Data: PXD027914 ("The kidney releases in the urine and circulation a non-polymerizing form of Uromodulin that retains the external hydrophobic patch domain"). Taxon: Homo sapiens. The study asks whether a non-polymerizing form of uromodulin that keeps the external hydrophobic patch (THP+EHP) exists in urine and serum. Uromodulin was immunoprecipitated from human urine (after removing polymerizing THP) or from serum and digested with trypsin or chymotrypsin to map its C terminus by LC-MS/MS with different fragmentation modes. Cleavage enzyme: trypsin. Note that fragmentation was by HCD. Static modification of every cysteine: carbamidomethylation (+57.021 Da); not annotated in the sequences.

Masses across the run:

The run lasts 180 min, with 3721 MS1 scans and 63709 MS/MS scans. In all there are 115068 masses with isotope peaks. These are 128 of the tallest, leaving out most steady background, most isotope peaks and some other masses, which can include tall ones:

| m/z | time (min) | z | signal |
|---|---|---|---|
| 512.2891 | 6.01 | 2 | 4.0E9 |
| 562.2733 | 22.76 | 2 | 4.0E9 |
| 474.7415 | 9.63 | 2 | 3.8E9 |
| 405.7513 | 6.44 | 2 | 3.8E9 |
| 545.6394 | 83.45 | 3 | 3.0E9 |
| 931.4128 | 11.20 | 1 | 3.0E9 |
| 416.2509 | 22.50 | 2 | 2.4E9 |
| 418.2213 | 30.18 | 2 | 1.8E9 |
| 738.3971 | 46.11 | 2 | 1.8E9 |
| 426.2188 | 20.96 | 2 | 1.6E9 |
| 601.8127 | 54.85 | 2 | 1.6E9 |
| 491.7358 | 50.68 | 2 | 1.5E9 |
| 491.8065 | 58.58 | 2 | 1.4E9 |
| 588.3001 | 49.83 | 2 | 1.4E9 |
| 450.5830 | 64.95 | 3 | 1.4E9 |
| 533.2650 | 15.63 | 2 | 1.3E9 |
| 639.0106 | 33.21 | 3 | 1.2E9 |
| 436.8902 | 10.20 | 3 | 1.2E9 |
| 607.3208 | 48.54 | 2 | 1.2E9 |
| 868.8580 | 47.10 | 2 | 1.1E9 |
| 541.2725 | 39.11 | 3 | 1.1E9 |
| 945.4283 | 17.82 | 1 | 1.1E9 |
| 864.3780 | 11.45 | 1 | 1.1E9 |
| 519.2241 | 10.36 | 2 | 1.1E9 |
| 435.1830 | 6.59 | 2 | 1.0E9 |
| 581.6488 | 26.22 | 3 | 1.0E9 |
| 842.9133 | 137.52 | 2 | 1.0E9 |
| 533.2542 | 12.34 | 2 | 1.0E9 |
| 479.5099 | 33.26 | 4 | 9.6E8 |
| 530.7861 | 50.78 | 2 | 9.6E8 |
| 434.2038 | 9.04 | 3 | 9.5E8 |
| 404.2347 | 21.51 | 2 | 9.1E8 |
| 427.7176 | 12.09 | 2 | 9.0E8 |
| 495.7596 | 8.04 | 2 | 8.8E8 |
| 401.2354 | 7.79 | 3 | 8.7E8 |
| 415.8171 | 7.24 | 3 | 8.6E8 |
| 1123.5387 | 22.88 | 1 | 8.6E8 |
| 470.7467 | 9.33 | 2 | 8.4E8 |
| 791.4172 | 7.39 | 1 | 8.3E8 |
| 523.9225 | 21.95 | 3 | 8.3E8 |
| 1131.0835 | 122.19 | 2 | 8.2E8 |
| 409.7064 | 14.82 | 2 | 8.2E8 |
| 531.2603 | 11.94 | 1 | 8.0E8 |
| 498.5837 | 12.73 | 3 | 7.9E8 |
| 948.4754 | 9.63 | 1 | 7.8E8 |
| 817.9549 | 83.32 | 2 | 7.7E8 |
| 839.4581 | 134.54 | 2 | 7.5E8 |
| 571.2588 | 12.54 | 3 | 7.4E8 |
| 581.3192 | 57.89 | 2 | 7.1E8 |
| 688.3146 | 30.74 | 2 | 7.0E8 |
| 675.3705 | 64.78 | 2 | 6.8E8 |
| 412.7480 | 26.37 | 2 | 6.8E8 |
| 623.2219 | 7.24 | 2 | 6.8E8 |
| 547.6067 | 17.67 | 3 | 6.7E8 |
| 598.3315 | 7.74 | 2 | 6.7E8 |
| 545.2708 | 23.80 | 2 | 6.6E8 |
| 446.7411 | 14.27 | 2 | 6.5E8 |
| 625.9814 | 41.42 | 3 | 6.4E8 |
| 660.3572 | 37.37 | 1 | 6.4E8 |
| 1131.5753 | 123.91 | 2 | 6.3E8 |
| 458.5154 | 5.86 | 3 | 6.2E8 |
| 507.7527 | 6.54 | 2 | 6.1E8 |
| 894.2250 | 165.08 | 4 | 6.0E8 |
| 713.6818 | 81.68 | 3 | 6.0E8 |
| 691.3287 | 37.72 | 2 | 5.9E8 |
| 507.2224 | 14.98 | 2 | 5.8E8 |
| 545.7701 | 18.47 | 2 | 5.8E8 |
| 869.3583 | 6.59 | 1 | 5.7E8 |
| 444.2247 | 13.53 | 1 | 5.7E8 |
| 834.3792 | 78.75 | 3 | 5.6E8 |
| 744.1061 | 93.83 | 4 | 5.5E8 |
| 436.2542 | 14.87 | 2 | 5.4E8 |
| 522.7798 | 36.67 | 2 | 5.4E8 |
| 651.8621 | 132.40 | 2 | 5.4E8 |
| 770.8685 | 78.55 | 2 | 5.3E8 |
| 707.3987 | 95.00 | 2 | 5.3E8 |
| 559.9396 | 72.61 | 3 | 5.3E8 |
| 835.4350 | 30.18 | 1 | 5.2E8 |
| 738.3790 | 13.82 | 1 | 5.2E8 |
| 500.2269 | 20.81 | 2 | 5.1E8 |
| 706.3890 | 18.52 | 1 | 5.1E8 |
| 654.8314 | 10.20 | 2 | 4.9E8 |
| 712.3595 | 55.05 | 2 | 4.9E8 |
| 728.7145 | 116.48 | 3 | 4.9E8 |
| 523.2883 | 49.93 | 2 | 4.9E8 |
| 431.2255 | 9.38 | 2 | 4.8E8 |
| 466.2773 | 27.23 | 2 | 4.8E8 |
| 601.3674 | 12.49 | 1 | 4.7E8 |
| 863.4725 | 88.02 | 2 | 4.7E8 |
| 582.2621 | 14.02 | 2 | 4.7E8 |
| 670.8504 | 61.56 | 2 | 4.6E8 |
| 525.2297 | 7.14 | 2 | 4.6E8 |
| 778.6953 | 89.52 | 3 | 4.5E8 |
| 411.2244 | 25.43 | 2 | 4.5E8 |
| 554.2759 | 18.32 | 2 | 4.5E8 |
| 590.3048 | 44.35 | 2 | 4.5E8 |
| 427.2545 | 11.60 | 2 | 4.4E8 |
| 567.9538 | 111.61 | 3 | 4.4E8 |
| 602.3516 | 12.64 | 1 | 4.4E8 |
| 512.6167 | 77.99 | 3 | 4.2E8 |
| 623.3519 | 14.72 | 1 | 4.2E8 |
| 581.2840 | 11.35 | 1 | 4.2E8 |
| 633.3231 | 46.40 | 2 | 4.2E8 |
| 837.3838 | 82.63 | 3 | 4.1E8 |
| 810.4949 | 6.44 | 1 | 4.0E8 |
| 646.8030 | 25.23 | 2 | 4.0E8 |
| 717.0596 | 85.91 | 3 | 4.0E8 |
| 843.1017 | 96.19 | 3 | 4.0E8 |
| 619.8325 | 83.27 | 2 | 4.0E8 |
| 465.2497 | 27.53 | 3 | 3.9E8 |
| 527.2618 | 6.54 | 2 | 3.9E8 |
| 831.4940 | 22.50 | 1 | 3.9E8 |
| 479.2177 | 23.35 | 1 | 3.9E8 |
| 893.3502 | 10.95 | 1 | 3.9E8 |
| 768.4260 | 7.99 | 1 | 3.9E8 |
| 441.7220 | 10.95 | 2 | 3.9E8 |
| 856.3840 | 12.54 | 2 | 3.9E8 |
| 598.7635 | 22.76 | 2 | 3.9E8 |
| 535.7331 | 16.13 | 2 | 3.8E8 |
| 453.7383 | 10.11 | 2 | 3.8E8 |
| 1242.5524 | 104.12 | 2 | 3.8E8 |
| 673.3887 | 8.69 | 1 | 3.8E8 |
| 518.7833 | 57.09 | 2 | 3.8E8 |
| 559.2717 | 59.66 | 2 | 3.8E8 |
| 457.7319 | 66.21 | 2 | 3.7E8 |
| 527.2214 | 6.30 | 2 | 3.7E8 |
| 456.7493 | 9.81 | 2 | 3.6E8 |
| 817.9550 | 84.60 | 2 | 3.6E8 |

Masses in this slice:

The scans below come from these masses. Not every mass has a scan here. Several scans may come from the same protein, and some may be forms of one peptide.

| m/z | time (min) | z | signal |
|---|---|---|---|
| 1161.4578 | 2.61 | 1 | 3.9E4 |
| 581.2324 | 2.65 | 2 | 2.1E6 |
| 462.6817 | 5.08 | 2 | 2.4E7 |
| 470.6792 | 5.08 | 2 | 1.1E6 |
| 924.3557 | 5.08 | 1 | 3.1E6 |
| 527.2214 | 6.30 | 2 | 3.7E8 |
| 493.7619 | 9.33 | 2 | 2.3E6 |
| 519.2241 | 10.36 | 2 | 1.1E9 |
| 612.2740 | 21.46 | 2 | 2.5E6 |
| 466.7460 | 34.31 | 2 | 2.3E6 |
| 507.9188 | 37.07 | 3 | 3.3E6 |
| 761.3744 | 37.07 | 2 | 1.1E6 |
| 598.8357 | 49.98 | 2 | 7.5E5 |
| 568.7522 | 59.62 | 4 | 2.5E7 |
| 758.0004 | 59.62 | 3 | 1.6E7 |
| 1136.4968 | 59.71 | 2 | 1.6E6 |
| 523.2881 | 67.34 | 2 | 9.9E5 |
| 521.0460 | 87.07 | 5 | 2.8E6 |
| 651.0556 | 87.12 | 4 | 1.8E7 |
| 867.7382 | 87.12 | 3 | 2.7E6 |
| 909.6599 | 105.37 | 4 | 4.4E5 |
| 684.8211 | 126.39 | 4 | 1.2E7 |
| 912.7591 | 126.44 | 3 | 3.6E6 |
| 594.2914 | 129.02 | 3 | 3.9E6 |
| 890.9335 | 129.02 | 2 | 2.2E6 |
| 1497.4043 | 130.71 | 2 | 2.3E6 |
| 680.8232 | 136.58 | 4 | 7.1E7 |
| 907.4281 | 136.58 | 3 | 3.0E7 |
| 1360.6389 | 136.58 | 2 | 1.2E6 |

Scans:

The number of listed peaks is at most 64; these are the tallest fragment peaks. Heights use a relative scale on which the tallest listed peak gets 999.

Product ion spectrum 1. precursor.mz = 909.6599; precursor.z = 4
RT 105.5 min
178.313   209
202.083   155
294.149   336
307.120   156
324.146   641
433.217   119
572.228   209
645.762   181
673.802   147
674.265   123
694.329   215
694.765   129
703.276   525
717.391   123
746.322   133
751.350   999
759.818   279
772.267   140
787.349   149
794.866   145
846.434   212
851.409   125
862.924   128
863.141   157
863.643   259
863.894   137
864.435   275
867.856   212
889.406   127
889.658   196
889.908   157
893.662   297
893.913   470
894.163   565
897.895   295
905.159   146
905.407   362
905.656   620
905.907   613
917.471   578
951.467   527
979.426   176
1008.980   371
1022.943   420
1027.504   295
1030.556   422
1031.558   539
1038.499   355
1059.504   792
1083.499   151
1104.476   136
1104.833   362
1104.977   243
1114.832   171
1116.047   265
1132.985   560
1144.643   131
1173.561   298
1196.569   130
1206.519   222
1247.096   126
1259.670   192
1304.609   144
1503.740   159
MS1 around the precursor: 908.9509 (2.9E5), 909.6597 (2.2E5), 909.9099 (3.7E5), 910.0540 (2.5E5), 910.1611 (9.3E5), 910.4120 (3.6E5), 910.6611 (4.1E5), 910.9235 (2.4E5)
What each peak is:
  294.15 y(2) +M[Oxidation]K
  673.80 y(11)^2
  794.87 y(13)^2 +LE
  851.41 y(14)^2 +L
  951.47 y(16)^2 +IS
  1008.98 y(17)^2 +D
  1059.50 y(18)^2 +T
  1116.05 y(19)^2 +I
  1173.56 y(20)^2 +N[Deamidated]
  1247.10 y(21)^2 +F
  1304.61 y(22)^2 +D
  1104.83 y(27)^3
  863.14 y(28)^4 +H
  324.15 b(2) +WH
  772.27 b(5) +CQC
  572.23 b(8)^2 +KQD
  645.76 b(9)^2 +F
  703.28 b(10)^2 +N[Deamidated]
  759.82 b(11)^2 +I
  867.86 b(13)^2 +TD
  1114.83 b(27)^3
  1027.50 y(18)-CH4SO^2
  694.77 b(10)-NH3^2
  893.66 p-CH4SO^4
  905.16 p-H2O^4
  905.41 p-NH3^4
  893.91 p-CH4SO^4+i
  894.16 p-CH4SO^4+2i
  905.66 p-NH3^4+i
  905.91 p-NH3^4+2i
Candidates:
1. WHCQCKQDFN[Deamidated]ITDISLLEHRLECGANDM[Oxidation]K (prob. 0.90)
Protein: Uromodulin (UMOD, P07911)

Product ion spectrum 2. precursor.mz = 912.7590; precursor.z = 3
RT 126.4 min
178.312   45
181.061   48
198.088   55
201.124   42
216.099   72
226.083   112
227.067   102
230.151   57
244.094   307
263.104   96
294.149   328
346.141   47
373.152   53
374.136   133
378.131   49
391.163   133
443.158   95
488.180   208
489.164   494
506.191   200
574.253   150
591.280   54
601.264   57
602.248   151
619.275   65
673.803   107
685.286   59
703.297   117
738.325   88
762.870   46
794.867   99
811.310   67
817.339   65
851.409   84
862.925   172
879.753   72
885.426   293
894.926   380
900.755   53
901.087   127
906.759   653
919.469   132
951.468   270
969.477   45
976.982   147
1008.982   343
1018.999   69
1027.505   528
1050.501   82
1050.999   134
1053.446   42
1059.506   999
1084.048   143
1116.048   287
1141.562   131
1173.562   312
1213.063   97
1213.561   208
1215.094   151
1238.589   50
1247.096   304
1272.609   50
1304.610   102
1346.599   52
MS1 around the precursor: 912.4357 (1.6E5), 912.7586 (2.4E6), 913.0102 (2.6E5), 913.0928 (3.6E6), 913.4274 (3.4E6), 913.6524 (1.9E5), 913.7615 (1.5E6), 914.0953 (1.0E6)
Compared with scan 1, the neutral mass is about 899.36 Da lighter. Recurring here: that scan's y(14)^2, y(16)^2, y(17)^2, y(18)^2, y(19)^2, y(20)^2, y(21)^2 and y(22)^2.
What each peak is:
  294.15 y(2) +M[Oxidation]K
  811.31 y(7)
  1053.45 y(9) +LE
  1346.60 y(11) +HR
  673.80 y(11)^2
  738.33 y(12)^2 +E
  794.87 y(13)^2 +L
  851.41 y(14)^2 +L
  894.93 y(15)^2 +S
  951.47 y(16)^2 +I
  1008.98 y(17)^2 +D
  1059.51 y(18)^2 +T
  1116.05 y(19)^2 +I
  1173.56 y(20)^2 +N[Deamidated]
  1247.10 y(21)^2 +F
  1304.61 y(22)^2 +D
  244.09 b(2) +QD
  391.16 b(3) +F
  506.19 b(4) +N[Deamidated]
  619.28 b(5) +I
  230.15 y(2)-CH4SO
  762.87 y(13)-CH4SO^2
  862.93 y(15)-CH4SO^2
  919.47 y(16)-CH4SO^2
  976.98 y(17)-CH4SO^2
  1027.51 y(18)-CH4SO^2
  1050.50 y(18)-H2O^2
  1051.00 y(18)-NH3^2
  1084.05 y(19)-CH4SO^2
  1141.56 y(20)-CH4SO^2
  1215.09 y(21)-CH4SO^2
  1238.59 y(21)-NH3^2
  1272.61 y(22)-CH4SO^2
  226.08 b(2)-H2O
  227.07 b(2)-NH3
  373.15 b(3)-H2O
  374.14 b(3)-NH3
  488.18 b(4)-H2O
  489.16 b(4)-NH3
  601.26 b(5)-H2O
  602.25 b(5)-NH3
  703.30 b(6)-NH3
  817.34 b(7)-H2O
  1213.06 b(21)-H2O^2
  1213.56 b(21)-NH3^2
  216.10 a(2)
  591.28 a(5)
  906.76 p-H2O^3
  201.12 internal-IS
  263.10 internal-DF
  378.13 internal-DFN[Deamidated]
Candidates:
1. QDFN[Deamidated]ITDISLLEHRLECGANDM[Oxidation]K (prob. 0.99)
Protein: Uromodulin (UMOD, P07911)

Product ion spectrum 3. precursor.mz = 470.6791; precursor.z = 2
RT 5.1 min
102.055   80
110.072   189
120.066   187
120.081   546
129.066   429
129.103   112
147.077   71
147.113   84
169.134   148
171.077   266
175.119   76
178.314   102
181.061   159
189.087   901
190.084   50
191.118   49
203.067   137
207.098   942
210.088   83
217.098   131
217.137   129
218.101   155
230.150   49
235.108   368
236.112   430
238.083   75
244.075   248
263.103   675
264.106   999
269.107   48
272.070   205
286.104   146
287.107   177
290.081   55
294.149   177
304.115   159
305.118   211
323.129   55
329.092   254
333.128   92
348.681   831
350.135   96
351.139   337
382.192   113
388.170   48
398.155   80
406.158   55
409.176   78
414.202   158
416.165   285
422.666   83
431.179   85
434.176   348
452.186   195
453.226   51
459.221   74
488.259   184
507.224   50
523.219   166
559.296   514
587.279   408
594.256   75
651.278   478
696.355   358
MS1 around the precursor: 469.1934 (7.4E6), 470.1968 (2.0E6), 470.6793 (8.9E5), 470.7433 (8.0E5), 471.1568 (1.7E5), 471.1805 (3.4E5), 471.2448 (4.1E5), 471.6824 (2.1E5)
What each peak is:
  147.11 y(1) +K
  294.15 y(2) +M[Oxidation]
  409.18 y(3) +D
  523.22 y(4) +N
  594.26 y(5) +A
  651.28 y(6) +G
  406.16 y(7)^2 +C
  290.08 b(2) +EC
  129.10 y(1)-H2O
  230.15 y(2)-CH4SO
  459.22 y(4)-CH4SO
  587.28 y(6)-CH4SO
  272.07 b(2)-H2O
  329.09 b(3)-H2O
  102.06 a(1)
Candidates:
1. ECGANDM[Oxidation]K (prob. 0.90)
Protein: Uromodulin (UMOD, P07911)

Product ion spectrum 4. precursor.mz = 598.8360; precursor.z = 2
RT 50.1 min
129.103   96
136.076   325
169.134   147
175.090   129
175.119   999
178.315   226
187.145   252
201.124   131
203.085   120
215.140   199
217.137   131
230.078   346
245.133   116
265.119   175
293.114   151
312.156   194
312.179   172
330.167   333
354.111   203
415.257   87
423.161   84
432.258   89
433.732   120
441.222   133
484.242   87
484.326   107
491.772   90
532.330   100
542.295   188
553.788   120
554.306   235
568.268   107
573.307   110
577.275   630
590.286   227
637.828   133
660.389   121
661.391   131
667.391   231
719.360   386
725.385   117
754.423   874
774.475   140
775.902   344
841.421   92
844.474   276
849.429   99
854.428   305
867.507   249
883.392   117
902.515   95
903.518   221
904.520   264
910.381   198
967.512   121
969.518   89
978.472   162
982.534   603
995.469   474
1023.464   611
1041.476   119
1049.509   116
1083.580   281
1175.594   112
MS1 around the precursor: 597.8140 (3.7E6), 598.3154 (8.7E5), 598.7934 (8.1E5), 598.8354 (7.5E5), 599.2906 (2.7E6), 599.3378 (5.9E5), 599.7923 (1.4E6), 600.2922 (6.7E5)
What each peak is:
  175.12 y(1) +R
  312.18 y(2) +H
  441.22 y(3) +E
  554.31 y(4) +L
  667.39 y(5) +L
  754.42 y(6) +S
  867.51 y(7) +I
  982.53 y(8) +D
  491.77 y(8)^2
  1083.58 y(9) +T
  542.30 y(9)^2
  215.14 b(2) +IT
  330.17 b(3) +D
  312.16 b(3)-H2O
  187.15 a(2)
Candidates:
1. ITDISLLEHR (prob. 0.99)
Protein: Uromodulin (UMOD, P07911)

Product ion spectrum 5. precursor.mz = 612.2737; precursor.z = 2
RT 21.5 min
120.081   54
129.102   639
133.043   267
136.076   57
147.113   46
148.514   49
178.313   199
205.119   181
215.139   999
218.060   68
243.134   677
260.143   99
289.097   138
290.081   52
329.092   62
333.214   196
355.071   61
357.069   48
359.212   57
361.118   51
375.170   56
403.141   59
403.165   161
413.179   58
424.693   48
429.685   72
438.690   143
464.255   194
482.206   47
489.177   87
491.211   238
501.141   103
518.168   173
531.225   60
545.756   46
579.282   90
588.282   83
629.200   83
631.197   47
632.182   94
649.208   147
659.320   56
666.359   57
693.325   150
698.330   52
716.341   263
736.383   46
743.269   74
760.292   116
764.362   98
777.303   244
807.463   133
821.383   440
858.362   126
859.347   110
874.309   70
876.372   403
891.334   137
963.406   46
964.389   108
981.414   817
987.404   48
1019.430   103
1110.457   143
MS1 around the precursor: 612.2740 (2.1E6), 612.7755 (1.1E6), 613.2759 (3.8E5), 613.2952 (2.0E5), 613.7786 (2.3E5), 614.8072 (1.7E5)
What each peak is:
  205.12 y(2) +VS
  333.21 y(3) +K
  464.26 y(4) +M
  579.28 y(5) +D
  693.33 y(6) +N
  764.36 y(7) +A
  821.38 y(8) +G
  981.41 y(9) +C
  491.21 y(9)^2
  1110.46 y(10) +E
  243.13 b(2) +LE
  403.17 b(3) +C
  531.23 b(5) +GA
  760.29 b(7) +ND
  891.33 b(8) +M
  1019.43 b(9) +K
  963.41 y(9)-H2O
  964.39 y(9)-NH3
  482.21 y(9)-H2O^2
  743.27 b(7)-NH3
  874.31 b(8)-NH3
  215.14 a(2)
  375.17 a(3)
  218.06 internal-CG
  260.14 internal-MK
  289.10 internal-CGA
  290.08 internal-EC
  359.21 internal-MKV
  361.12 internal-NDM
  403.14 internal-CGAN
  133.04 C(cam) immonium
Candidates:
1. LECGANDMKVS (prob. 0.99)
Protein: Uromodulin (UMOD, P07911)

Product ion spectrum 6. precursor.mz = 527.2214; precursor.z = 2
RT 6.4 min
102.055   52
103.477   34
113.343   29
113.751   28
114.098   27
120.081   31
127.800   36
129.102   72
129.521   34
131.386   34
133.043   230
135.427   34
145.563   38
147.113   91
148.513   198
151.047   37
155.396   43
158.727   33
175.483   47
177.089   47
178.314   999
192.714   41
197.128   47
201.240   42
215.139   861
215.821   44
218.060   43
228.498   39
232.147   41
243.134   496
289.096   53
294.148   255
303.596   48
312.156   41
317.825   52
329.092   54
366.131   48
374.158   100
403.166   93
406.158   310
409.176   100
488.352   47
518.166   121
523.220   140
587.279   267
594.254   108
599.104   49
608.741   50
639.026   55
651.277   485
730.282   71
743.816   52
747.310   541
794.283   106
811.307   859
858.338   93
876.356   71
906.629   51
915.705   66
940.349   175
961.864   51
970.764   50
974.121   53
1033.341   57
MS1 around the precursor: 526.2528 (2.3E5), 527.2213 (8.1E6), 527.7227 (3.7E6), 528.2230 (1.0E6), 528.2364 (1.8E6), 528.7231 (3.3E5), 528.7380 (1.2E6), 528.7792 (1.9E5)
Relative to scan 3, this peptide measures about 113.08 Da heavier. Shared peaks include that scan's y(1), y(2), y(3), y(4), y(5), y(6) and y(7)^2. Moved by the same mass: scan 3's b(2) to 403.17 (b(3) here).
What each peak is:
  147.11 y(1) +K
  294.15 y(2) +M[Oxidation]
  409.18 y(3) +D
  523.22 y(4) +N
  594.25 y(5) +A
  651.28 y(6) +G
  811.31 y(7) +C
  406.16 y(7)^2
  940.35 y(8) +E
  243.13 b(2) +LE
  403.17 b(3) +C
  129.10 y(1)-H2O
  587.28 y(6)-CH4SO
  747.31 y(7)-CH4SO
  794.28 y(7)-NH3
  374.16 y(7)-CH4SO^2
  876.36 y(8)-CH4SO
  215.14 a(2)
  218.06 internal-CG
  289.10 internal-CGA
  102.06 E immonium
  133.04 C(cam) immonium
Candidates:
1. LECGANDM[Oxidation]K (prob. 0.99)
Protein: Uromodulin (UMOD, P07911)

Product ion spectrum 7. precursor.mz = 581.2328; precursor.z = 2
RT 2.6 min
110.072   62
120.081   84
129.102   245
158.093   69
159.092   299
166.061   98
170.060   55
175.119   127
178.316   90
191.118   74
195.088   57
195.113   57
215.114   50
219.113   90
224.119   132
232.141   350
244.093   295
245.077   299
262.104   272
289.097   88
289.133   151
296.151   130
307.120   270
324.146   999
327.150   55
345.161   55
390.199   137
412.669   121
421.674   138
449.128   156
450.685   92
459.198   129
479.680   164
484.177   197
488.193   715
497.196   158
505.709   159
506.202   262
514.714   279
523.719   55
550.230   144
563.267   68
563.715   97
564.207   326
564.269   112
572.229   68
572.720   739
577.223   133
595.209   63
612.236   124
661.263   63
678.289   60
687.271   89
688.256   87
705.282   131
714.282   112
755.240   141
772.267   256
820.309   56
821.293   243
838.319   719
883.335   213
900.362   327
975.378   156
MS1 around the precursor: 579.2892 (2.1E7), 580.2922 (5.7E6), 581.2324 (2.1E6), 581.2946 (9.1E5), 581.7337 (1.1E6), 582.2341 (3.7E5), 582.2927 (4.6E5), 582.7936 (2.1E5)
What each peak is:
  262.10 y(2) +QD
  390.20 y(3) +K
  550.23 y(4) +C
  678.29 y(5) +Q
  838.32 y(6) +C
  975.38 y(7) +H
  488.19 y(7)^2
  324.15 b(2) +WH
  484.18 b(3) +C
  612.24 b(4) +Q
  772.27 b(5) +C
  900.36 b(6) +K
  450.69 b(6)^2
  514.71 b(7)^2 +Q
  244.09 y(2)-H2O
  245.08 y(2)-NH3
  661.26 y(5)-NH3
  820.31 y(6)-H2O
  821.29 y(6)-NH3
  479.68 y(7)-NH3^2
  595.21 b(4)-NH3
  755.24 b(5)-NH3
  883.34 b(6)-NH3
  505.71 b(7)-H2O^2
  506.20 b(7)-NH3^2
  296.15 a(2)
  572.23 p-H2O^2
  572.72 p-NH3^2
  289.10 internal-CQ
  289.13 internal-CK
  449.13 internal-CQC
  577.22 internal-CQCK
  110.07 H immonium
  159.09 W immonium
Candidates:
1. WHCQCKQD (prob. 0.99)
Protein: Uromodulin (UMOD, P07911)

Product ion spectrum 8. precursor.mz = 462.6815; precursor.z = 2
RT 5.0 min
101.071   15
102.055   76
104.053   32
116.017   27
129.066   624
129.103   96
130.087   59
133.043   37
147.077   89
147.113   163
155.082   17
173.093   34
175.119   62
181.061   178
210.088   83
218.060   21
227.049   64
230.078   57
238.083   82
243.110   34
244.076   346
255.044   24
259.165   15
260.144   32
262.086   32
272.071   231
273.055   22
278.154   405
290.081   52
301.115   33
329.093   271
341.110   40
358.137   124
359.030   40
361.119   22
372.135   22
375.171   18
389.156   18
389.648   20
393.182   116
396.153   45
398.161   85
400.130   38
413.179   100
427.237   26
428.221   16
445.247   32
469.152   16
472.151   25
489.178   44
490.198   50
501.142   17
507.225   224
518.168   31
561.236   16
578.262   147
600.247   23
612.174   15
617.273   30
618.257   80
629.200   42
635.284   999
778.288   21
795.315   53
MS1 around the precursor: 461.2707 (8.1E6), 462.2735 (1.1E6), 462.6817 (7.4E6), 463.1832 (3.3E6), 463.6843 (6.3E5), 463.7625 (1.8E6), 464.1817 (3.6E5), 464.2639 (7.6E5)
Compared with scan 3, this peptide measures about 16.00 Da lighter. Recurring here: scan 3's b(2) and y(1). Shifted by that mass: scan 3's y(2) to 278.15, y(3) to 393.18, y(4) to 507.23, y(5) to 578.26, y(6) to 635.28.
What each peak is:
  147.11 y(1) +K
  278.15 y(2) +M
  393.18 y(3) +D
  507.23 y(4) +N
  578.26 y(5) +A
  635.28 y(6) +G
  795.32 y(7) +C
  398.16 y(7)^2
  290.08 b(2) +EC
  129.10 y(1)-H2O
  130.09 y(1)-NH3
  260.14 y(2)-H2O
  375.17 y(3)-H2O
  490.20 y(4)-NH3
  561.24 y(5)-NH3
  617.27 y(6)-H2O
  618.26 y(6)-NH3
  778.29 y(7)-NH3
  389.16 y(7)-H2O^2
  389.65 y(7)-NH3^2
  272.07 b(2)-H2O
  329.09 b(3)-H2O
  400.13 b(4)-H2O
  629.20 b(6)-H2O
  102.06 a(1)
  262.09 a(2)
  101.07 internal-GA-CO
  129.07 internal-GA
  218.06 internal-CG
  230.08 internal-ND
  243.11 internal-GAN
  301.12 internal-AND
  358.14 internal-GAND
  361.12 internal-NDM
  104.05 M immonium
  133.04 C(cam) immonium
Candidates:
1. ECGANDMK (prob. 0.99)
Protein: Uromodulin (UMOD, P07911)

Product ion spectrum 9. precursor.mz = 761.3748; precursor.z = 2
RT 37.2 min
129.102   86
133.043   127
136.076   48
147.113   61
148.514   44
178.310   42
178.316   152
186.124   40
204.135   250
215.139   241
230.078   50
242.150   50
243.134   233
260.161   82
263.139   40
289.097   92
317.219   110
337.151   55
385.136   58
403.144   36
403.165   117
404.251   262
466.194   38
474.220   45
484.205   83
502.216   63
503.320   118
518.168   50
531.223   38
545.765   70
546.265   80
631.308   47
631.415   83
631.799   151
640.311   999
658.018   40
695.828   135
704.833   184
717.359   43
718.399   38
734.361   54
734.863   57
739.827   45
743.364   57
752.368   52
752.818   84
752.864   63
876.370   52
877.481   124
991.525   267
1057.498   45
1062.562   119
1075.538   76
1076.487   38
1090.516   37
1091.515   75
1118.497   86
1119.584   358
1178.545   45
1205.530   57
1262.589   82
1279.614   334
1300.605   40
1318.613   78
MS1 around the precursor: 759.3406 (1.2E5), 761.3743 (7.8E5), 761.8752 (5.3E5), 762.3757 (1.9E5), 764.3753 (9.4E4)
Against scan 5, this peptide measures about 298.20 Da heavier. Shared peaks include scan 5's b(2), b(3) and b(5). Moved by the same mass: scan 5's y(2) to 503.32 (y(5) here), y(3) to 631.42 (y(6) here), y(5) to 877.48 (y(8) here), y(6) to 991.53 (y(9) here), y(7) to 1062.56 (y(10) here).
What each peak is:
  147.11 y(1) +K
  204.14 y(2) +G
  317.22 y(3) +L
  404.25 y(4) +S
  503.32 y(5) +V
  631.42 y(6) +K
  877.48 y(8) +DM
  991.53 y(9) +N
  1062.56 y(10) +A
  1119.58 y(11) +G
  1279.61 y(12) +C
  640.31 y(12)^2
  704.83 y(13)^2 +E
  243.13 b(2) +LE
  403.17 b(3) +C
  531.22 b(5) +GA
  1118.50 b(10)
  1205.53 b(11) +S
  1318.61 b(12) +L
  129.10 y(1)-H2O
  186.12 y(2)-H2O
  1262.59 y(12)-NH3
  631.31 y(12)-H2O^2
  631.80 y(12)-NH3^2
  695.83 y(13)-H2O^2
  1300.61 b(12)-H2O
  215.14 a(2)
  752.37 p-H2O^2
  752.86 p-NH3^2
  230.08 internal-ND
  289.10 internal-CGA
  133.04 C(cam) immonium
Candidates:
1. LECGANDMKVSLGK (prob. 0.99)
Protein: Uromodulin (UMOD, P07911)

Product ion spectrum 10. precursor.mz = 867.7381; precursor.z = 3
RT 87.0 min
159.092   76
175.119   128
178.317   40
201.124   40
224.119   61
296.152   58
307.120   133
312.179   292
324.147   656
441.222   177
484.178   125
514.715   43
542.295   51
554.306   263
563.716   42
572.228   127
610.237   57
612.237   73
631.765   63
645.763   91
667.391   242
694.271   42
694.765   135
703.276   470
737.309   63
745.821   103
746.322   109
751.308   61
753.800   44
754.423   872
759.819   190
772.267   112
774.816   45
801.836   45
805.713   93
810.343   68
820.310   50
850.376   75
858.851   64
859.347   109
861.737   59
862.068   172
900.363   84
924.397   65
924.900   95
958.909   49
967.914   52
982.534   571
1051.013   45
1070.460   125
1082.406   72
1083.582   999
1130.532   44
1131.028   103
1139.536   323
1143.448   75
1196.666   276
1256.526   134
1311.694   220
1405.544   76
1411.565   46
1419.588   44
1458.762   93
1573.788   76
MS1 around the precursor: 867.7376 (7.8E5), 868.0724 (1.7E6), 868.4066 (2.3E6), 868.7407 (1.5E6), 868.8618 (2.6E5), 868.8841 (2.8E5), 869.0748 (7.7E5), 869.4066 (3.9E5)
Against scan 1, the neutral mass is about 1034.42 Da lighter. Recurring here: that scan's b(2), b(5), b(8)^2, b(9)^2, b(10)^2 and b(11)^2. Moved by the same mass, divided by the ion's charge: scan 1's y(18)^2 to 542.30 (y(9)^2 here).
What each peak is:
  175.12 y(1) +R
  312.18 y(2) +H
  441.22 y(3) +E
  554.31 y(4) +L
  667.39 y(5) +L
  754.42 y(6) +S
  982.53 y(8) +DI
  1083.58 y(9) +T
  542.30 y(9)^2
  1196.67 y(10) +I
  1311.69 y(11) +N[Deamidated]
  1458.76 y(12) +F
  1573.79 y(13) +D
  1139.54 y(18)^2
  805.71 y(19)^3 +H
  324.15 b(2) +WH
  484.18 b(3) +C
  612.24 b(4) +Q
  772.27 b(5) +C
  900.36 b(6) +K
  514.72 b(7)^2 +Q
  1143.45 b(8) +D
  572.23 b(8)^2
  645.76 b(9)^2 +F
  1405.54 b(10) +N[Deamidated]
  703.28 b(10)^2
  759.82 b(11)^2 +I
  810.34 b(12)^2 +T
  924.40 b(14)^2 +DI
  967.91 b(15)^2 +S
  1051.01 y(17)-NH3^2
  1130.53 y(18)-H2O^2
  1131.03 y(18)-NH3^2
  563.72 b(8)-NH3^2
  694.27 b(10)-H2O^2
  694.77 b(10)-NH3^2
  751.31 b(11)-NH3^2
  801.84 b(12)-NH3^2
  858.85 b(13)-H2O^2
  859.35 b(13)-NH3^2
  958.91 b(15)-H2O^2
  296.15 a(2)
  861.74 p-H2O^3
  862.07 p-NH3^3
  201.12 internal-IS
  159.09 W immonium
  924.90 b(14)^2+i
Candidates:
1. WHCQCKQDFN[Deamidated]ITDISLLEHR (prob. 0.99)
Protein: Uromodulin (UMOD, P07911)

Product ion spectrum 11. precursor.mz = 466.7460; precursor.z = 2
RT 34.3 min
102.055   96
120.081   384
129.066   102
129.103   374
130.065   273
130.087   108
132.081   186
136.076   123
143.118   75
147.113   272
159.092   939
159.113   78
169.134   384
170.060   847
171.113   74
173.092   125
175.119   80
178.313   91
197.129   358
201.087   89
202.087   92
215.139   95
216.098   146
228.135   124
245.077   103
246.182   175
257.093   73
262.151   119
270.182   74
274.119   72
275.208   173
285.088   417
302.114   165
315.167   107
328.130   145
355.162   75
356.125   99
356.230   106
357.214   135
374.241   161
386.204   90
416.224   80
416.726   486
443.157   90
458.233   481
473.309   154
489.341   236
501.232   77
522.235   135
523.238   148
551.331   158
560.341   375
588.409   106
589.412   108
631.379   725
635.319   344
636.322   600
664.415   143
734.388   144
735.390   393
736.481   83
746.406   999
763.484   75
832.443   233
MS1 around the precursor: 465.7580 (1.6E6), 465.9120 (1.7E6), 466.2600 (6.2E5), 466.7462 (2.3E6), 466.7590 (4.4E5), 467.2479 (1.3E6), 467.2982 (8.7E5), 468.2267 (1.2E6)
What each peak is:
  147.11 y(1) +K
  246.18 y(2) +V
  374.24 y(3) +Q
  473.31 y(4) +V
  560.34 y(5) +S
  631.38 y(6) +A
  746.41 y(7) +D
  302.11 b(2) +WD
  129.10 y(1)-H2O
  130.09 y(1)-NH3
  356.23 y(3)-H2O
  357.21 y(3)-NH3
  274.12 a(2)
  458.23 p-NH3^2
  315.17 internal-SVQ
  386.20 internal-ASVQ
  159.09 W immonium
Candidates:
1. WDASVQVK (prob. 0.99)
Protein: Uromodulin (UMOD, P07911)

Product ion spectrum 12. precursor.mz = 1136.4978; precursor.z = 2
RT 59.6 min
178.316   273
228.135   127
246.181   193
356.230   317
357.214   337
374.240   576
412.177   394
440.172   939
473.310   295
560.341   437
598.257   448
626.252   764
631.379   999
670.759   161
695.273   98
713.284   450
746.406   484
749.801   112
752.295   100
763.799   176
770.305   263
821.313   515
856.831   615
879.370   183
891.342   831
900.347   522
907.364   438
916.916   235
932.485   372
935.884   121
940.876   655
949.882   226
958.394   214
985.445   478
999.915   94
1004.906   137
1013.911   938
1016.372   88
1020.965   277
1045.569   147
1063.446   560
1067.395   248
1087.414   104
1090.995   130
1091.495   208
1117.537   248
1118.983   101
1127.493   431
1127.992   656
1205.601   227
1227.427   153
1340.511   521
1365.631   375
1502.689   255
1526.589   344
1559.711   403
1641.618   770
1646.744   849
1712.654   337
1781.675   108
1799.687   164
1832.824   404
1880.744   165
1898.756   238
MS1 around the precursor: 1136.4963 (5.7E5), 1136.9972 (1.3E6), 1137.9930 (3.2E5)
Compared with scan 11, the neutral mass is about 1339.50 Da heavier. The peaks in common include scan 11's y(2), y(3), y(4), y(5), y(6) and y(7). Shifted by that mass: scan 11's b(2) to 1641.62 (b(13) here).
What each peak is:
  246.18 y(2) +VK
  374.24 y(3) +Q
  473.31 y(4) +V
  560.34 y(5) +S
  631.38 y(6) +A
  746.41 y(7) +D
  932.49 y(8) +W
  1045.57 y(9) +L
  1205.60 y(10) +C
  1365.63 y(11) +C
  1502.69 y(12) +H
  1559.71 y(13) +G
  1646.74 y(14) +S
  1832.82 y(15) +W
  916.92 y(15)^2
  985.45 y(16)^2 +H
  1020.97 y(17)^2 +A
  440.17 b(4)
  626.25 b(5) +W
  713.28 b(6) +S
  770.31 b(7) +G
  907.36 b(8) +H
  1067.40 b(9) +C
  1227.43 b(10) +C
  1340.51 b(11) +L
  670.76 b(11)^2
  1526.59 b(12) +W
  763.80 b(12)^2
  1641.62 b(13) +D
  821.31 b(13)^2
  1712.65 b(14) +A
  856.83 b(14)^2
  1799.69 b(15) +S
  900.35 b(15)^2
  1898.76 b(16) +V
  949.88 b(16)^2
  1013.91 b(17)^2 +Q
  1063.45 b(18)^2 +V
  356.23 y(3)-H2O
  357.21 y(3)-NH3
  695.27 b(6)-H2O
  752.30 b(7)-H2O
  1781.68 b(15)-H2O
  891.34 b(15)-H2O^2
  1880.74 b(16)-H2O
  940.88 b(16)-H2O^2
  1004.91 b(17)-H2O^2
  412.18 a(4)
  598.26 a(5)
  879.37 a(8)
  1127.49 p-H2O^2
  1127.99 p-NH3^2
  228.14 internal-VQ
Candidates:
1. ACAHWSGHCCLWDASVQVK (prob. 0.99)
Protein: Uromodulin (UMOD, P07911)

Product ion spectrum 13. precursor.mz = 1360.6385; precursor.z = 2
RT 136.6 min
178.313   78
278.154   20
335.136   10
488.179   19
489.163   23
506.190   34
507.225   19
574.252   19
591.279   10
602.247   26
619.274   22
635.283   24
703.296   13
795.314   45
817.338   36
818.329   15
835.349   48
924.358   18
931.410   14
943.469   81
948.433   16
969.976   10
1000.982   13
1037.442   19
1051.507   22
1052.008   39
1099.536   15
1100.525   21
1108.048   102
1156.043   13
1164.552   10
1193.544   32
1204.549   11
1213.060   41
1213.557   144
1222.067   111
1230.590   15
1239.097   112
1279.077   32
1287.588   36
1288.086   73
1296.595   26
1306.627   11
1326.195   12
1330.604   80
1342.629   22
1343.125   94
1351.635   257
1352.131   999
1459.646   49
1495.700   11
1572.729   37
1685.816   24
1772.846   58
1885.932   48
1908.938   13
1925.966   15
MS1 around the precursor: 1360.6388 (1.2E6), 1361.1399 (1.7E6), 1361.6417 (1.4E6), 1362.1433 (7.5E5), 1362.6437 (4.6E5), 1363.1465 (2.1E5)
Relative to scan 2, this peptide measures about 15.99 Da lighter. The peaks in common include scan 2's b(4) and b(5). Moved by the same mass, divided by the ion's charge: that scan's y(2) to 278.15, y(7) to 795.31, y(9) to 1037.44, y(11) to 1330.60, y(16)^2 to 943.47.
What each peak is:
  278.15 y(2) +MK
  507.23 y(4) +ND
  635.28 y(6) +GA
  795.31 y(7) +C
  924.36 y(8) +E
  1037.44 y(9) +L
  1193.54 y(10) +R
  1330.60 y(11) +H
  1459.65 y(12) +E
  1572.73 y(13) +L
  1685.82 y(14) +L
  1772.85 y(15) +S
  1885.93 y(16) +I
  943.47 y(16)^2
  1000.98 y(17)^2 +D
  1051.51 y(18)^2 +T
  1108.05 y(19)^2 +I
  1239.10 y(21)^2 +FN[Deamidated]
  506.19 b(4)
  619.27 b(5) +I
  835.35 b(7) +TD
  948.43 b(8) +I
  1925.97 b(16)
  1164.55 b(20)^2
  1222.07 b(21)^2 +D
  1287.59 b(22)^2 +M
  1099.54 y(19)-NH3^2
  1230.59 y(21)-NH3^2
  1288.09 y(22)-NH3^2
  488.18 b(4)-H2O
  489.16 b(4)-NH3
  602.25 b(5)-NH3
  703.30 b(6)-NH3
  817.34 b(7)-H2O
  818.33 b(7)-NH3
  931.41 b(8)-NH3
  1908.94 b(16)-NH3
  1156.04 b(20)-NH3^2
  1213.06 b(21)-H2O^2
  1213.56 b(21)-NH3^2
  1279.08 b(22)-NH3^2
  591.28 a(5)
  1351.64 p-H2O^2
  1352.13 p-NH3^2
  1052.01 y(18)^2+i
Candidates:
1. QDFN[Deamidated]ITDISLLEHRLECGANDMK (prob. 0.98)
Protein: Uromodulin (UMOD, P07911)

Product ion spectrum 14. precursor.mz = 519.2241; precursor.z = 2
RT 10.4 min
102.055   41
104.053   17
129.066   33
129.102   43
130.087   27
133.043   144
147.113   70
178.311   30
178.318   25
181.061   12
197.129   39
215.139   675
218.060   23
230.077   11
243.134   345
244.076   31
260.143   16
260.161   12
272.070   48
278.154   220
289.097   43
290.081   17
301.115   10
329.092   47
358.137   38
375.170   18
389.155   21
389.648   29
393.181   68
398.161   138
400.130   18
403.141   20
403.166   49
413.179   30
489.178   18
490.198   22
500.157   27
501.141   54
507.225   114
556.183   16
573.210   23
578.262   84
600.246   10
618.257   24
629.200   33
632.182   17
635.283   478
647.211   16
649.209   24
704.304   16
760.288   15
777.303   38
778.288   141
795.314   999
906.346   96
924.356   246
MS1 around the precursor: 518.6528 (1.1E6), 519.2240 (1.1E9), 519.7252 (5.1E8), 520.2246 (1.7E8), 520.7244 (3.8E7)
Relative to scan 6, the neutral mass is about 15.99 Da lighter. Recurring here: scan 6's b(2), b(3) and y(1). Shifted by that mass: scan 6's y(2) to 278.15, y(3) to 393.18, y(4) to 507.23, y(5) to 578.26, y(6) to 635.28.
What each peak is:
  147.11 y(1) +K
  278.15 y(2) +M
  393.18 y(3) +D
  507.23 y(4) +N
  578.26 y(5) +A
  635.28 y(6) +G
  795.31 y(7) +C
  398.16 y(7)^2
  924.36 y(8) +E
  243.13 b(2) +LE
  403.17 b(3) +C
  760.29 b(7)
  129.10 y(1)-H2O
  130.09 y(1)-NH3
  260.14 y(2)-H2O
  490.20 y(4)-NH3
  618.26 y(6)-NH3
  777.30 y(7)-H2O
  778.29 y(7)-NH3
  389.16 y(7)-H2O^2
  389.65 y(7)-NH3^2
  906.35 y(8)-H2O
  215.14 a(2)
  375.17 a(3)
  129.07 internal-GA
  218.06 internal-CG
  230.08 internal-ND
  272.07 internal-EC-H2O
  289.10 internal-CGA
  290.08 internal-EC
  301.12 internal-AND
  358.14 internal-GAND
  403.14 internal-CGAN
  102.06 E immonium
  104.05 M immonium
  133.04 C(cam) immonium
Candidates:
1. LECGANDMK (prob. 0.99)
Protein: Uromodulin (UMOD, P07911)

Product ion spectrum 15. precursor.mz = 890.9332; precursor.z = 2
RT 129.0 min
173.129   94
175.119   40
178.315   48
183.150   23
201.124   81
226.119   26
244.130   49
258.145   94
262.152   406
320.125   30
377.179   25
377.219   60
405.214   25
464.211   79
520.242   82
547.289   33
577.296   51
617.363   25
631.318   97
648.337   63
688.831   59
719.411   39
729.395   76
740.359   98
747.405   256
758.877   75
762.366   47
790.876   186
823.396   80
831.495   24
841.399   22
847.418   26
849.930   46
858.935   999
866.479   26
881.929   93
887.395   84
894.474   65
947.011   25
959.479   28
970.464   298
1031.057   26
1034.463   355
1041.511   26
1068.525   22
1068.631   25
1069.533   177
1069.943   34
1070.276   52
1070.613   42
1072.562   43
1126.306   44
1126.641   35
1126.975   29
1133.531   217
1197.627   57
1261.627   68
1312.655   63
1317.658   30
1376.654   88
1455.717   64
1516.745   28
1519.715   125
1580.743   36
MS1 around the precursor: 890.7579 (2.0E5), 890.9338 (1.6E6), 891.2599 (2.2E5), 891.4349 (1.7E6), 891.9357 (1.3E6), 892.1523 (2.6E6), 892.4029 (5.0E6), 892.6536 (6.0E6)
What each peak is:
  175.12 y(1) +R
  262.15 y(2) +S
  377.18 y(3) +D
  464.21 y(4) +S
  577.30 y(5) +L
  740.36 y(6) +Y
  887.40 y(7) +M[Oxidation]
  1034.46 y(8) +F
  1133.53 y(9) +V
  1261.63 y(10) +K
  631.32 y(10)^2
  1376.65 y(11) +D
  688.83 y(11)^2
  762.37 y(12)^2 +F
  1580.74 y(13) +G
  790.88 y(13)^2
  847.42 y(14)^2 +L
  201.12 b(2) +SL
  258.15 b(3) +G
  405.21 b(4) +F
  520.24 b(5) +D
  648.34 b(6) +K
  747.41 b(7) +V
  894.47 b(8) +F
  1041.51 b(9) +M[Oxidation]
  1317.66 b(11) +YL
  1519.72 b(13) +SD
  823.40 y(7)-CH4SO
  970.46 y(8)-CH4SO
  1069.53 y(9)-CH4SO
  1197.63 y(10)-CH4SO
  1312.66 y(11)-CH4SO
  1516.75 y(13)-CH4SO
  758.88 y(13)-CH4SO^2
  729.40 b(7)-H2O
  1455.72 b(13)-CH4SO
  173.13 a(2)
  377.22 a(4)
  719.41 a(7)
  866.48 a(8)
  858.94 p-CH4SO^2
  881.93 p-H2O^2
  244.13 internal-DK
  320.13 internal-GFD
Candidates:
1. SLGFDKVFM[Oxidation]YLSDSR (prob. 0.99)
Protein: Uromodulin (UMOD, P07911)

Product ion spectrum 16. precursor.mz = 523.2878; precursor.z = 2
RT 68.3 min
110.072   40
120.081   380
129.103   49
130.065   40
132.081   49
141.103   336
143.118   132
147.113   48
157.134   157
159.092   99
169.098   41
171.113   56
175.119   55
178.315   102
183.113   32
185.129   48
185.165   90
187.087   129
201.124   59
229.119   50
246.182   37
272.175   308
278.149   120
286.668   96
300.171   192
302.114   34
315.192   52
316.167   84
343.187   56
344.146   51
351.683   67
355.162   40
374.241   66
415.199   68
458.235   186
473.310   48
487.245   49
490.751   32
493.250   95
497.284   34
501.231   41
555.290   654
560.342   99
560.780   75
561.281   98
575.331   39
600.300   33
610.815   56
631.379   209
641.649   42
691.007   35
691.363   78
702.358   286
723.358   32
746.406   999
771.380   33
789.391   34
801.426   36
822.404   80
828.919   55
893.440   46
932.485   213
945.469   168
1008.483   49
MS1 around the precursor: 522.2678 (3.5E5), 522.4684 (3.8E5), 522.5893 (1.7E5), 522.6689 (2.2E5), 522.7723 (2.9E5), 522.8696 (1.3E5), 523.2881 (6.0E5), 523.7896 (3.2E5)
Compared with scan 11, this peptide measures about 113.08 Da heavier. The peaks in common include that scan's y(1), y(2), y(3), y(4), y(5), y(6) and y(7). Moved by the same mass: that scan's b(2) to 415.20 (b(3) here).
What each peak is:
  147.11 y(1) +K
  246.18 y(2) +V
  374.24 y(3) +Q
  473.31 y(4) +V
  560.34 y(5) +S
  631.38 y(6) +A
  746.41 y(7) +D
  932.49 y(8) +W
  300.17 b(2) +LW
  415.20 b(3) +D
  129.10 y(1)-H2O
  458.24 y(8)-NH3^2
  272.18 a(2)
  159.09 W immonium
Candidates:
1. LWDASVQVK (prob. 0.99)
Protein: Uromodulin (UMOD, P07911)

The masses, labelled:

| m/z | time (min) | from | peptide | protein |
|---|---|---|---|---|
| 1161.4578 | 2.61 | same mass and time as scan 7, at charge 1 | WHCQCKQD | UMOD |
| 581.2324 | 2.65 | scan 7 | WHCQCKQD | UMOD |
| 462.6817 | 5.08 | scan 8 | ECGANDMK | UMOD |
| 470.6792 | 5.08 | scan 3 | ECGANDM[Oxidation]K | UMOD |
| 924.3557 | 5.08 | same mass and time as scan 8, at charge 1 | ECGANDMK | UMOD |
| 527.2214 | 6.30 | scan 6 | LECGANDM[Oxidation]K | UMOD |
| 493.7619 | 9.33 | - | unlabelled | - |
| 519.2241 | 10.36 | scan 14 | LECGANDMK | UMOD |
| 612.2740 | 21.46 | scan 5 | LECGANDMKVS | UMOD |
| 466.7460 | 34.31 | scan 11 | WDASVQVK | UMOD |
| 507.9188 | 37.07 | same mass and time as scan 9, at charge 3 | LECGANDMKVSLGK | UMOD |
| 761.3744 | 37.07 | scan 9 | LECGANDMKVSLGK | UMOD |
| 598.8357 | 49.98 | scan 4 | ITDISLLEHR | UMOD |
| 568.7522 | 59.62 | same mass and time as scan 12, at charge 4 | ACAHWSGHCCLWDASVQVK | UMOD |
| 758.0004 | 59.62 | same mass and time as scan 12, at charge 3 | ACAHWSGHCCLWDASVQVK | UMOD |
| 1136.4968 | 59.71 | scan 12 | ACAHWSGHCCLWDASVQVK | UMOD |
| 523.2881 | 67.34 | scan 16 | LWDASVQVK | UMOD |
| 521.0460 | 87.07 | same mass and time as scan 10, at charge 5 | WHCQCKQDFN[Deamidated]ITDISLLEHR | UMOD |
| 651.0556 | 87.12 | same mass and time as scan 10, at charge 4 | WHCQCKQDFN[Deamidated]ITDISLLEHR | UMOD |
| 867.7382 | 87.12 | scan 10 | WHCQCKQDFN[Deamidated]ITDISLLEHR | UMOD |
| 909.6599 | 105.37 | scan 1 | WHCQCKQDFN[Deamidated]ITDISLLEHRLECGANDM[Oxidation]K | UMOD |
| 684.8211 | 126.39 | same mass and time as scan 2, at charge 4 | QDFN[Deamidated]ITDISLLEHRLECGANDM[Oxidation]K | UMOD |
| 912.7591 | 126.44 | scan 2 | QDFN[Deamidated]ITDISLLEHRLECGANDM[Oxidation]K | UMOD |
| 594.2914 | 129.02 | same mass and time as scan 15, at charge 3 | SLGFDKVFM[Oxidation]YLSDSR | UMOD |
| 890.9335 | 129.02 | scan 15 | SLGFDKVFM[Oxidation]YLSDSR | UMOD |
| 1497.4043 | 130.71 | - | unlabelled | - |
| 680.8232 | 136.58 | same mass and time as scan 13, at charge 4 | QDFN[Deamidated]ITDISLLEHRLECGANDMK | UMOD |
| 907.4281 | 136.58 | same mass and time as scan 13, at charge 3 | QDFN[Deamidated]ITDISLLEHRLECGANDMK | UMOD |
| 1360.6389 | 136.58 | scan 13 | QDFN[Deamidated]ITDISLLEHRLECGANDMK | UMOD |

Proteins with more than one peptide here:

- Scans 1, 2, 3, 4, 5, 6, 7, 8, 9, 10, 11, 12, 13, 14, 15 and 16: 13 peptides of Uromodulin (UMOD, P07911). These scans cover residues 247-265, 313-346 and 351-365 of its 640 residues.